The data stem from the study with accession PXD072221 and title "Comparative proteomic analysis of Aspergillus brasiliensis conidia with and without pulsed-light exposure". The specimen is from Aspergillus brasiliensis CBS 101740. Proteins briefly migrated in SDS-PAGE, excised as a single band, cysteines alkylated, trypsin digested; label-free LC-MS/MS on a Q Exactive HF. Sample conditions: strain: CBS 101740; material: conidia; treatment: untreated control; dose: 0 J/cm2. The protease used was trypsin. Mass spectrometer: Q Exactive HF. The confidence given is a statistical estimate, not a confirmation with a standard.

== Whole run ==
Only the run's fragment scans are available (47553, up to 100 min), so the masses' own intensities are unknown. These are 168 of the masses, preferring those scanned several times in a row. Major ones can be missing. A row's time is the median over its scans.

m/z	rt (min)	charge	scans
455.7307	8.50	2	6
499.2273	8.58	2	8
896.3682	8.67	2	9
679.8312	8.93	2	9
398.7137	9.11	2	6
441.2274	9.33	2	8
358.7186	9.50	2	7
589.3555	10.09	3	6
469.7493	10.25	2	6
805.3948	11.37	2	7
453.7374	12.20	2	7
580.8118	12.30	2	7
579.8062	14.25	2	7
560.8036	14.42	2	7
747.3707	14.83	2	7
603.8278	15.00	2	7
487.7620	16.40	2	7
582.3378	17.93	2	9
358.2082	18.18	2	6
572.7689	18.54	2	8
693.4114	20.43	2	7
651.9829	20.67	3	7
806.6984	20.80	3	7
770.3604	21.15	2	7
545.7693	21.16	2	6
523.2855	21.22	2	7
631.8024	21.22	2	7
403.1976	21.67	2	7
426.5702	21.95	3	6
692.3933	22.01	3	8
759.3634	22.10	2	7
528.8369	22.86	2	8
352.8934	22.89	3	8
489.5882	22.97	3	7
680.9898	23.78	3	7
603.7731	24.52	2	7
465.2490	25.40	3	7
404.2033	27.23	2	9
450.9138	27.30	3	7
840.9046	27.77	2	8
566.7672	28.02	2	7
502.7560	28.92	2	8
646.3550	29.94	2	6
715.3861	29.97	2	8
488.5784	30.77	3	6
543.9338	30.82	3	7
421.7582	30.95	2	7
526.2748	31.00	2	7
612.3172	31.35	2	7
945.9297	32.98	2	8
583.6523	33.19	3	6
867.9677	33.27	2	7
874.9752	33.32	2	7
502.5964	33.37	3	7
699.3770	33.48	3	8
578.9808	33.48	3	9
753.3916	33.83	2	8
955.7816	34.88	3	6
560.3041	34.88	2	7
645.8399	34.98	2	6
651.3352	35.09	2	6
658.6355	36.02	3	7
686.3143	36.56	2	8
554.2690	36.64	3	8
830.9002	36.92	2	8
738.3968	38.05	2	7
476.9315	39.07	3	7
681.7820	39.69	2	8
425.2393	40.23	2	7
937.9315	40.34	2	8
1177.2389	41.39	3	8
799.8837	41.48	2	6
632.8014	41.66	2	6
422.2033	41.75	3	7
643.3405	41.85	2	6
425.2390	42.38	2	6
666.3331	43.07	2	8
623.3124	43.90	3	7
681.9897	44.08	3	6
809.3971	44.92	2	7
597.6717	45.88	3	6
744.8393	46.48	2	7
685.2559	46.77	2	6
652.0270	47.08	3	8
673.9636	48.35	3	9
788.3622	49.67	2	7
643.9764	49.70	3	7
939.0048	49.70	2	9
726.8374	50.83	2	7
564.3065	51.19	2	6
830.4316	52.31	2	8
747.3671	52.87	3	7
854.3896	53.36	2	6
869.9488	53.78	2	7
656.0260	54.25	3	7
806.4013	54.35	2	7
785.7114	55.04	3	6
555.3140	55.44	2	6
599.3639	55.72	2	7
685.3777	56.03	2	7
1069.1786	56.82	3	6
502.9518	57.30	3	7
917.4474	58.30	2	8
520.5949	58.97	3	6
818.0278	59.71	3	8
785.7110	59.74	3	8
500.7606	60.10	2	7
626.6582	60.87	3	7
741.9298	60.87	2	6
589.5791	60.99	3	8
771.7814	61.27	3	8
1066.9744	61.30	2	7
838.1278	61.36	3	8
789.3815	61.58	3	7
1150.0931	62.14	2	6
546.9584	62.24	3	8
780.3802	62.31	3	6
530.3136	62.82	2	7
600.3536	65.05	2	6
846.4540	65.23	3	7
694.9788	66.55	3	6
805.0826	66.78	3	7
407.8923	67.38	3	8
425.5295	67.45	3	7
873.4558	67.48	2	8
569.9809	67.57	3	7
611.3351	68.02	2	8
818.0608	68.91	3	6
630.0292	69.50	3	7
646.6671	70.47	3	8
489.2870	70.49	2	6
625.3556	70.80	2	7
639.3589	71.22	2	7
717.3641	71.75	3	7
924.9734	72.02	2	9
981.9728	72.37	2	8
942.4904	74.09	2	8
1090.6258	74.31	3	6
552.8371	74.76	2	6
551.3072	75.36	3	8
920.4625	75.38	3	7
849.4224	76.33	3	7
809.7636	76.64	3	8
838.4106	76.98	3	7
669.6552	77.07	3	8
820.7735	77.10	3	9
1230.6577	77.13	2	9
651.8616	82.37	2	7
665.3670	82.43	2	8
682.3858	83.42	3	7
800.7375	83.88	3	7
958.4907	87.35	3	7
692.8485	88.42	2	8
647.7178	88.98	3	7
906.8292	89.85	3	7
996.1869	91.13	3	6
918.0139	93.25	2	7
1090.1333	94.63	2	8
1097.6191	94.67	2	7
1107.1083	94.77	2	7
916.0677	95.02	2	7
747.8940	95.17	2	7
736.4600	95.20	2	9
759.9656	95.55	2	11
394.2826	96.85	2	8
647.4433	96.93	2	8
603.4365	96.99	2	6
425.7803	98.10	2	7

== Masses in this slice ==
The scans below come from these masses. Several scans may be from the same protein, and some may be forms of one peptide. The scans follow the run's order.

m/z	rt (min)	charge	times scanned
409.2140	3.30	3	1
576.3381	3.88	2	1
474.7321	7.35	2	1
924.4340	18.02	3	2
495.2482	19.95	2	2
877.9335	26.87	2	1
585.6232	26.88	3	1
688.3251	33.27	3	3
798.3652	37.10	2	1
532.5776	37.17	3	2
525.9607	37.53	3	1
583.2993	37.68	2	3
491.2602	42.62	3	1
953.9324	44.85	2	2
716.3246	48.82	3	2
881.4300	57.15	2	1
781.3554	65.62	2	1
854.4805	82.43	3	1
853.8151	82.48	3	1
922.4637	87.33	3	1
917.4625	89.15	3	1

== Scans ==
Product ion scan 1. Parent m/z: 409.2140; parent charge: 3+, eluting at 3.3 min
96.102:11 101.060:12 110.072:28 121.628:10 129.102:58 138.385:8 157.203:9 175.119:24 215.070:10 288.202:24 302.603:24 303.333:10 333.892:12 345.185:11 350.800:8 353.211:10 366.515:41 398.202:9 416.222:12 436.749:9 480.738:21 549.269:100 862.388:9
Interpreted peaks: y1 +R = 175.119, y2 +L = 288.202, y6++ = 416.222, y7++ +E = 480.738, y8++ +H = 549.269, y8+++ = 366.515, imm(H) = 110.072
Interpretation: KHEREEELR - 99%

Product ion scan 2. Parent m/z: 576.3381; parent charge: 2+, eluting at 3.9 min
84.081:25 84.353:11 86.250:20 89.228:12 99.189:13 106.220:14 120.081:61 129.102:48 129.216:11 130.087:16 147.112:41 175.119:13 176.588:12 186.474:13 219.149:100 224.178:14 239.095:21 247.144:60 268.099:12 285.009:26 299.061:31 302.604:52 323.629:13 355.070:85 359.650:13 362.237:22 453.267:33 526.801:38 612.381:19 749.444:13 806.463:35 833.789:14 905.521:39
Interpreted peaks: y1 +K = 147.112, y3 +SK = 362.237, y5 +HI = 612.381, y6 +H = 749.444, y7 +G = 806.463, y8 +V = 905.521, y8++ = 453.267, y9++ +F = 526.801, b2 +VF = 247.144, y1-H2O = 129.102, y1-NH3 = 130.087, a2 = 219.149, imm(K-NH3) = 84.081, imm(F) = 120.081
Interpretation: VFVGHHISKK - 99%

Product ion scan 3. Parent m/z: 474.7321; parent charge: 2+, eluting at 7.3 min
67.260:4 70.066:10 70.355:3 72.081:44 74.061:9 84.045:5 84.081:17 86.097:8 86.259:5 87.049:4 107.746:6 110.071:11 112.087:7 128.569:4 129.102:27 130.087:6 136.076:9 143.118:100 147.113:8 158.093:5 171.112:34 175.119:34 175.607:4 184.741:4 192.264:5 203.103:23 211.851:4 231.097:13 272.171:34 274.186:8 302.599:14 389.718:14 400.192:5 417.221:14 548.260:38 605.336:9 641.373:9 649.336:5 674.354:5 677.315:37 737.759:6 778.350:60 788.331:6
Interpreted peaks: y1 +R = 175.119, y3 +NQ = 417.221, y4 +M = 548.260, y6 +TE = 778.350, b2 +AV = 171.112, y1-NH3 = 158.093, y3-NH3 = 400.192, a2 = 143.118, TE-CO internal = 203.103, TE internal = 231.097, imm(V) = 72.081, imm(T) = 74.061, imm(E-H2O) = 84.045, imm(R-NH3) = 112.087
Interpretation: AVTEMNQR - 98%

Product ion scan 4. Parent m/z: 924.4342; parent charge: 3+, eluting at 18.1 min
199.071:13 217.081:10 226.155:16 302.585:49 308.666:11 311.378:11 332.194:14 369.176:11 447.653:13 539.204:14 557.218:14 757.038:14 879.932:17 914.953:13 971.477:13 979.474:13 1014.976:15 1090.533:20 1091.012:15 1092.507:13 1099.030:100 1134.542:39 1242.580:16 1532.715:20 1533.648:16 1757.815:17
Interpreted peaks: y3 +NKA = 332.194, y14 = 1532.715, y17++ +APK = 914.953, y18++ +E = 979.474, y19++ +A = 1014.976, y21++ +PA = 1099.030, y22++ +A = 1134.542, y24++ +SE = 1242.580, y21-NH3++ = 1090.533, b6-H2O = 557.218, ES-H2O internal = 199.071, ES internal = 217.081, PK internal = 226.155, EAPA internal = 369.176
Interpretation: GTESEAPAAEAPKPEAEKEASTEENKA - 90%

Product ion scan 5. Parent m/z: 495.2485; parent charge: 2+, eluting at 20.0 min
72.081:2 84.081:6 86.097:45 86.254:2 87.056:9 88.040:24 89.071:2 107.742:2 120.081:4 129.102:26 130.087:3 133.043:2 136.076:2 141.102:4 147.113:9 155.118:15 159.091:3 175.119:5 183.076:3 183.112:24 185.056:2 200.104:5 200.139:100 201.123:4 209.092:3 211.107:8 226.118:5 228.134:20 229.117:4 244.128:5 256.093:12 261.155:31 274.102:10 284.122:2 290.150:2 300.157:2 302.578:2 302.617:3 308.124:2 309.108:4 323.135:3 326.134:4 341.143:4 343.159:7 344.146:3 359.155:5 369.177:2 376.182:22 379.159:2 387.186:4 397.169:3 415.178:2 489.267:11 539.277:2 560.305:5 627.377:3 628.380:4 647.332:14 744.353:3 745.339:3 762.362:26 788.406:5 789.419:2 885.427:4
Interpreted peaks: y1 +K = 147.113, y2 +N = 261.155, y3 +D = 376.182, y4 +I = 489.267, y5 +A = 560.305, y6 +S = 647.332, y7 +D = 762.362, b2 +NL = 228.134, b3 +D = 343.159, y1-H2O = 129.102, y1-NH3 = 130.087, y2-NH3 = 244.128, y3-NH3 = 359.155, y7-H2O = 744.353, y7-NH3 = 745.339, b2-NH3 = 211.107, b3-NH3 = 326.134, a1 = 87.056, a2 = 200.139, LD-CO internal = 201.123, LD internal = 229.117, DSA-H2O internal = 256.093, DSA internal = 274.102, AID internal = 300.157, LDSA internal = 387.186, imm(K-NH3) = 84.081, imm(L/I) = 86.097, imm(D) = 88.040
Interpretation: NLDSAIDNK - 99%

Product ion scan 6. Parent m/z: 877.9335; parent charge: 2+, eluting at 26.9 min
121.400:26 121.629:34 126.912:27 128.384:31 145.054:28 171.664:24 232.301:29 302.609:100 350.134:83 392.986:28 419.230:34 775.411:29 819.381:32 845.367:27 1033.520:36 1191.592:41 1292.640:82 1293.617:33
Interpreted peaks: y7 = 819.381, y9 +TL = 1033.520, y11 +SA = 1191.592, y12 +T = 1292.640, b3 +YGE = 350.134
Interpretation: YGEITSATLSRDQEGK - 90%

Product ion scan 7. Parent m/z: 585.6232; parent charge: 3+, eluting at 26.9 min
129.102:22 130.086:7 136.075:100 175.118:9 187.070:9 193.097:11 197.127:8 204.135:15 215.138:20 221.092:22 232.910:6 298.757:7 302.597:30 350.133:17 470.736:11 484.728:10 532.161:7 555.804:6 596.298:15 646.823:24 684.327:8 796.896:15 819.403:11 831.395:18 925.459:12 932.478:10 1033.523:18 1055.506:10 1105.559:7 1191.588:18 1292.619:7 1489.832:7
The same neutral mass as scan 6, in a different charge state and at about the same time. Recurring here: scan 6's b3, y9, y11 and y12.
Interpreted peaks: y2 +GK = 204.135, y7 = 819.403, y8 +L = 932.478, y9 +T = 1033.523, y11 +SA = 1191.588, y11++ = 596.298, y12 +T = 1292.619, y12++ = 646.823, b2 +YG = 221.092, b3 +E = 350.133, y1-H2O = 129.102, y1-NH3 = 130.086, a2 = 193.097, GE internal = 187.070, IT-H2O internal = 197.127, IT internal = 215.138, imm(Y) = 136.075
Interpretation: YGEITSATLSRDQEGK - 99%

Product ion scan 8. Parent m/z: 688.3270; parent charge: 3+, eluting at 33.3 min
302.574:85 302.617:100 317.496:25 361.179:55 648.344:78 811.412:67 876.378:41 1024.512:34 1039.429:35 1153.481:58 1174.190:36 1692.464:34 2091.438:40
Interpreted peaks: y3 +GER = 361.179, y8 = 876.378, y9 +Y = 1039.429, y10 +N = 1153.481, b6 = 648.344, b7 +Y = 811.412, b9 +VN = 1024.512
Interpretation: RSLGYAYVNYNNTADGER - 90%

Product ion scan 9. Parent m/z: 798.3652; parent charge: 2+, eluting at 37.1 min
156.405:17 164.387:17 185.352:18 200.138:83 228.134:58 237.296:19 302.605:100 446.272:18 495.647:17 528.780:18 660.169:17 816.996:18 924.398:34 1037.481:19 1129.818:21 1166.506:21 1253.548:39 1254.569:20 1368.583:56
Interpreted peaks: y7 = 924.398, y8 +I = 1037.481, y10 +SE = 1253.548, y11 +D = 1368.583, b2 +NL = 228.134, a2 = 200.138
Interpretation: NLDSEIDDDEFRK - 90%

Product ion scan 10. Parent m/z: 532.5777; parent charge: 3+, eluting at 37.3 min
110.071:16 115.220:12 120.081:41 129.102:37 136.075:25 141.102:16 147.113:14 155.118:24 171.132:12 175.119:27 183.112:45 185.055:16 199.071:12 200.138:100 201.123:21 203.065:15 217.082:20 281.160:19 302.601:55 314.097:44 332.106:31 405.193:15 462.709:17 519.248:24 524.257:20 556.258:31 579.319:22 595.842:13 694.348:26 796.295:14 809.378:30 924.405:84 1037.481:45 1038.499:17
Interpreted peaks: y1 +K = 147.113, y4 +EFR = 579.319, y5 +D = 694.348, y6 +D = 809.378, y6++ = 405.193, y7 +D = 924.405, y7++ = 462.709, y8 +I = 1037.481, y8++ = 519.248, y1-H2O = 129.102, y4-H2O++ = 281.160, a2 = 200.138, DS-H2O internal = 185.055, SE-H2O internal = 199.071, DS internal = 203.065, SE internal = 217.082, DSE-H2O internal = 314.097, DSE internal = 332.106, imm(F) = 120.081
Interpretation: NLDSEIDDDEFRK - 99%

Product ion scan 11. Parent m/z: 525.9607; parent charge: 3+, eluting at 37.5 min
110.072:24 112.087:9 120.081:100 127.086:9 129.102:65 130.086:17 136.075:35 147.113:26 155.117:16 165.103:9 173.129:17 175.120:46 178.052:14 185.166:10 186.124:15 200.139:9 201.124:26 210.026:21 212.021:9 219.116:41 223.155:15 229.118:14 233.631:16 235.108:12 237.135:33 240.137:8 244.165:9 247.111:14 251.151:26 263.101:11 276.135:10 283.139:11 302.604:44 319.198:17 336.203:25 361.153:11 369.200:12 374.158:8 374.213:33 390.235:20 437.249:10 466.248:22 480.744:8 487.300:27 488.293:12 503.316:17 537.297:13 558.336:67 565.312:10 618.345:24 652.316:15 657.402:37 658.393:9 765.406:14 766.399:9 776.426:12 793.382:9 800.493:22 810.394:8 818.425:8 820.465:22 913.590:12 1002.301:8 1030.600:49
Interpreted peaks: y1 +R = 175.120, y3 +AQ = 374.213, y4 +L = 487.300, y5 +A = 558.336, y6 +V = 657.402, y7 +Y = 820.465, y9 +PL = 1030.600, b2 +M(ox)V = 247.111, b3 +N = 361.153, a2 = 219.116, imm(R-NH3) = 112.087, imm(Y) = 136.075
Interpretation: M(ox)VNGKPLYVALAQR - 99%

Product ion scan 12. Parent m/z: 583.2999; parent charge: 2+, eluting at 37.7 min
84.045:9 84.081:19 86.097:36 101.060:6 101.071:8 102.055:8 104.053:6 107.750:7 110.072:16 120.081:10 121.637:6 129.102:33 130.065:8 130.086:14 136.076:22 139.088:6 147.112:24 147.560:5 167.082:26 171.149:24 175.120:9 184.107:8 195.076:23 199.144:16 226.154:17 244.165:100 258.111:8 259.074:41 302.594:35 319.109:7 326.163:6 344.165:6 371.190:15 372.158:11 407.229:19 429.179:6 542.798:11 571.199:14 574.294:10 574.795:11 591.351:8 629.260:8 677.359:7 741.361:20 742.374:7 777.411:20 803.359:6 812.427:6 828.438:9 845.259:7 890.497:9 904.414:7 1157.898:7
Interpreted peaks: y1 +K = 147.112, y2 +P = 244.165, y3 +Y = 407.229, y5 +AL = 591.351, y7 +GE = 777.411, y8 +L = 890.497, y1-H2O = 129.102, y1-NH3 = 130.086, y2-H2O = 226.154, b2-NH3 = 259.074, b3-NH3 = 372.158, b4-NH3 = 429.179, b6-NH3 = 629.260, b7-H2O = 741.361, b8-H2O = 904.414, a1 = 101.071, p-H2O++ = 574.294, LGEA internal = 371.190, imm(E-H2O) = 84.045, imm(K-NH3) = 84.081, imm(L/I) = 86.097, imm(E) = 102.055, imm(M) = 104.053, imm(Y) = 136.076, p-H2O++ isotope = 574.795
Interpretation: QM(ox)LGEALYPK - 99%

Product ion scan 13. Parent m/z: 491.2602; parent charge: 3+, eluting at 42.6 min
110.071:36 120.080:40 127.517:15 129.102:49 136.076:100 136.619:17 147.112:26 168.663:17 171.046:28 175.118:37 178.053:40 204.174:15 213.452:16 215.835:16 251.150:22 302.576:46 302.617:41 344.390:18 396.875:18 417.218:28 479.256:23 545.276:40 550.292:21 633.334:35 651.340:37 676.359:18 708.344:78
Interpreted peaks: y1 +R = 175.118, y3 +NQ = 417.218, y4 +Q = 545.276, y5 +Y = 708.344, b2 +HL = 251.150, b4 +DL = 479.256, b5 +A = 550.292, b6 +T = 651.340, b6-H2O = 633.334, imm(H) = 110.071, imm(Y) = 136.076
Interpretation: HLDLATIYQNQR - 99%

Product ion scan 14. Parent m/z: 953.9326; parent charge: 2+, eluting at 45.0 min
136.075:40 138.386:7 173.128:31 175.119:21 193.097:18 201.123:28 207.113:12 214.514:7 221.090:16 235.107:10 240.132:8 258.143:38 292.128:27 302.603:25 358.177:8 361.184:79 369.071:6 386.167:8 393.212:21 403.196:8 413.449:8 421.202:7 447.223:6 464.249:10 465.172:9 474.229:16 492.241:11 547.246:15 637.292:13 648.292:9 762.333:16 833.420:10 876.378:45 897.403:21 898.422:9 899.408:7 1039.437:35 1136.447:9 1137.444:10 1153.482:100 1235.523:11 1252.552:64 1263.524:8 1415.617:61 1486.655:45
Compared with scan 8, the neutral mass is about 156.11 Da lighter. The peaks in common include scan 8's y3, y8, y9 and y10. Moved by the same mass: that scan's b6 to 492.241 (b5 here).
Interpreted peaks: y1 +R = 175.119, y3 +GE = 361.184, y5 +AD = 547.246, y6 +T = 648.292, y7 +N = 762.333, y8 +N = 876.378, y9 +Y = 1039.437, y10 +N = 1153.482, y11 +V = 1252.552, y12 +Y = 1415.617, y13 +A = 1486.655, b2 +SL = 201.123, b3 +G = 258.143, b4 +Y = 421.202, b5 +A = 492.241, y10-NH3 = 1136.447, y11-NH3 = 1235.523, b3-H2O = 240.132, b4-H2O = 403.196, b5-H2O = 474.229, b6-H2O = 637.292, a2 = 173.128, a4 = 393.212, a5 = 464.249, GY-CO internal = 193.097, YA-CO internal = 207.113, GY internal = 221.090, YA internal = 235.107, GYA internal = 292.128, imm(Y) = 136.075, y10-NH3 isotope = 1137.444
Interpretation: SLGYAYVNYNNTADGER - 99%

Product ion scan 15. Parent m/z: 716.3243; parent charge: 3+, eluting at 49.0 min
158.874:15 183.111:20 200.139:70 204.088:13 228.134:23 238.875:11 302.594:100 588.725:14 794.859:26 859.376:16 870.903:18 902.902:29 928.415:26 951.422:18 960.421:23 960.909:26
Interpreted peaks: y12++ = 794.859, y13++ +E = 859.376, y14++ +S = 902.902, y15++ +D = 960.421, b2 +NL = 228.134, y14-CH4SO++ = 870.903, y15-CH4SO++ = 928.415, y15-H2O++ = 951.422, a2 = 200.139
Interpretation: NLDSEIDDDEFRKM(ox)FEK - 90%

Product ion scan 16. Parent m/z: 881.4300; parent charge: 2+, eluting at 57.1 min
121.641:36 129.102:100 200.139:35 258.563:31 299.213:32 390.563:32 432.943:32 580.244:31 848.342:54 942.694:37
Interpreted peaks: y6 = 848.342, b2 +AK = 200.139, b3 +V = 299.213, y1-H2O = 129.102
Interpretation: AKVDEALSVYDEYMK picked at isotope +1 - 60% or anything else - 40%

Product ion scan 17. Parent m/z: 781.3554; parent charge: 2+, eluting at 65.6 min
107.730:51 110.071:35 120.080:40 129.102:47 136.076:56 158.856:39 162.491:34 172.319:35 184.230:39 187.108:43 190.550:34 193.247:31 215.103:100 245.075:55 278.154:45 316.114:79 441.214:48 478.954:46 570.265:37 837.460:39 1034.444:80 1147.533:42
Interpreted peaks: y2 +MK = 278.154, y3 +Y = 441.214, y4 +E = 570.265, y8 = 1034.444, y9 +L = 1147.533, b2 +VD = 215.103, y1-H2O = 129.102, a2 = 187.108, DE internal = 245.075, DEA internal = 316.114, imm(Y) = 136.076
Interpretation: VDEALSVYDEYMK - 99%

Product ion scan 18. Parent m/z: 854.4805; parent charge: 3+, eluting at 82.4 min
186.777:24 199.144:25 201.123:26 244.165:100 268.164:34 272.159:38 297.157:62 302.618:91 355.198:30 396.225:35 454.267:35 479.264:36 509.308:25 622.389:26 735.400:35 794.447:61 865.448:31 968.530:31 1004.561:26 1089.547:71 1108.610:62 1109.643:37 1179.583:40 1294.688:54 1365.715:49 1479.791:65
Interpreted peaks: y2 +PK = 244.165, y8 = 794.447, y11 +SQV = 1108.610, y12 +W = 1294.688, y13 +A = 1365.715, b3 +LGT = 272.159, b10 = 968.530, y10-NH3 = 1004.561, b4-H2O = 355.198, b5-H2O = 454.267, TV internal = 201.123, PAQ internal = 297.157, PAQV internal = 396.225, PAQVI internal = 509.308, PAQVIL internal = 622.389
Interpretation: LGTTVTPAQVILAWSQVGGHSVIPK picked at isotope +2 - 90%

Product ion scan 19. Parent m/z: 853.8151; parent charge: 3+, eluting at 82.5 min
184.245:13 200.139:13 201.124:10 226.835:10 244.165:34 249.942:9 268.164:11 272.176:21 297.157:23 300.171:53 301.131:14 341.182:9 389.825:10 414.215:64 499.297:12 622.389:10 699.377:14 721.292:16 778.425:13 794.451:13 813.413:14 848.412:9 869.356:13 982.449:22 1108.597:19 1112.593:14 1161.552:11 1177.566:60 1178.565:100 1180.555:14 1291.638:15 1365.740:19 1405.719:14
Interpreted peaks: y2 +PK = 244.165, y5++ +SVI = 272.176, y8 +GGH = 794.451, y11 +SQV = 1108.597, y13 +AW = 1365.740
Interpretation: LGTTVTPAQVILAWSQVGGHSVIPK - 60% or anything else - 40%

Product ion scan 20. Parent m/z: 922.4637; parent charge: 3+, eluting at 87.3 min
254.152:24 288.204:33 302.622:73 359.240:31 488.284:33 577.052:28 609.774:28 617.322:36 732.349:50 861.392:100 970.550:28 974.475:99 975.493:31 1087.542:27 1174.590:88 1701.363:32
Interpreted peaks: y2 +LR = 288.204, y3 +A = 359.240, y4 +E = 488.284, y5 +E = 617.322, y6 +D = 732.349, y7 +E = 861.392, y8 +L = 974.475, y10 +SL = 1174.590, b3-H2O = 254.152
Interpretation: ITGMLLEM(ox)DNTELLSLLEDEEALR picked at isotope +1 - 55% or ITGM(ox)LLEMDNTELLSLLEDEEALR picked at isotope +1 - 35%
Positional isomers that this scan does not fully resolve.

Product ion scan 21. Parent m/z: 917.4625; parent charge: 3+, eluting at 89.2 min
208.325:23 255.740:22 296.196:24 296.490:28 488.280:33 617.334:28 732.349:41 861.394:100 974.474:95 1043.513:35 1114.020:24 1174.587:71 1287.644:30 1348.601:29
Interpreted peaks: y4 = 488.280, y6 +DE = 732.349, y7 +E = 861.394, y8 +L = 974.474, y10 +SL = 1174.587, b12 = 1348.601
Interpretation: ITGMLLEMDNTELLSLLEDEEALR picked at isotope +2 - 90%

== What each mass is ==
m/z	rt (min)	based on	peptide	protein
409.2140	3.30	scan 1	KHEREEELR	Polyadenylate-binding protein (A0A1L9UU64)
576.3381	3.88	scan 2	VFVGHHISKK	Polyadenylate-binding protein (A0A1L9UU64)
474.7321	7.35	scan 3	AVTEMNQR	Polyadenylate-binding protein (A0A1L9UU64)
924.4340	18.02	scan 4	GTESEAPAAEAPKPEAEKEASTEENKA	Polyadenylate-binding protein (A0A1L9UU64)
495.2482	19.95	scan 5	NLDSAIDNK	Polyadenylate-binding protein (A0A1L9UU64)
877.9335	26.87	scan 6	YGEITSATLSRDQEGK	Polyadenylate-binding protein (A0A1L9UU64)
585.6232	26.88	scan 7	YGEITSATLSRDQEGK	Polyadenylate-binding protein (A0A1L9UU64)
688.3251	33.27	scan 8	RSLGYAYVNYNNTADGER	Polyadenylate-binding protein (A0A1L9UU64)
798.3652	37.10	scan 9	NLDSEIDDDEFRK	Polyadenylate-binding protein (A0A1L9UU64)
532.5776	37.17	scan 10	NLDSEIDDDEFRK	Polyadenylate-binding protein (A0A1L9UU64)
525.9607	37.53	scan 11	M(ox)VNGKPLYVALAQR	Polyadenylate-binding protein (A0A1L9UU64)
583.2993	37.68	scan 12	QM(ox)LGEALYPK	Polyadenylate-binding protein (A0A1L9UU64)
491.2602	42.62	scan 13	HLDLATIYQNQR	D-xylose reductase [NAD(P)H] (A0A1L9V0P7)
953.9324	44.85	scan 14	SLGYAYVNYNNTADGER	Polyadenylate-binding protein (A0A1L9UU64)
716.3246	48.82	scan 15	NLDSEIDDDEFRKM(ox)FEK	Polyadenylate-binding protein (A0A1L9UU64)
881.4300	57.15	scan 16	AKVDEALSVYDEYMK picked at isotope +1 (uncertain)	Polyadenylate-binding protein (A0A1L9UU64), if the peptide is right
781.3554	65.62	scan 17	VDEALSVYDEYMK	Polyadenylate-binding protein (A0A1L9UU64)
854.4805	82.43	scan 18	LGTTVTPAQVILAWSQVGGHSVIPK picked at isotope +2	D-xylose reductase [NAD(P)H] (A0A1L9V0P7)
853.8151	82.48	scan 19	LGTTVTPAQVILAWSQVGGHSVIPK (uncertain)	D-xylose reductase [NAD(P)H] (A0A1L9V0P7), if the peptide is right
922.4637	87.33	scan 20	ITGMLLEM(ox)DNTELLSLLEDEEALR picked at isotope +1 (site uncertain)	Polyadenylate-binding protein (A0A1L9UU64)
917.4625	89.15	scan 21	ITGMLLEMDNTELLSLLEDEEALR picked at isotope +2	Polyadenylate-binding protein (A0A1L9UU64)

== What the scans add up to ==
- Scans 1, 2, 3, 4, 5, 6, 7, 8, 9, 10, 11, 12, 14, 15, 17, 20 and 21: 14 peptides of Polyadenylate-binding protein (ASPBRDRAFT_119992, A0A1L9UU64). These scans cover residues 91-108, 146-154, 210-219, 239-271, 311-319, 446-467, 673-682, 694-717, 720-732 and 735-761 of its 761 residues. Scan 16 may belong here too.
- Scans 13 and 18: 2 peptides of D-xylose reductase [NAD(P)H] (ASPBRDRAFT_141363, A0A1L9V0P7). These scans cover residues 44-55 and 246-270 of its 334 residues. Scan 19 may belong here too.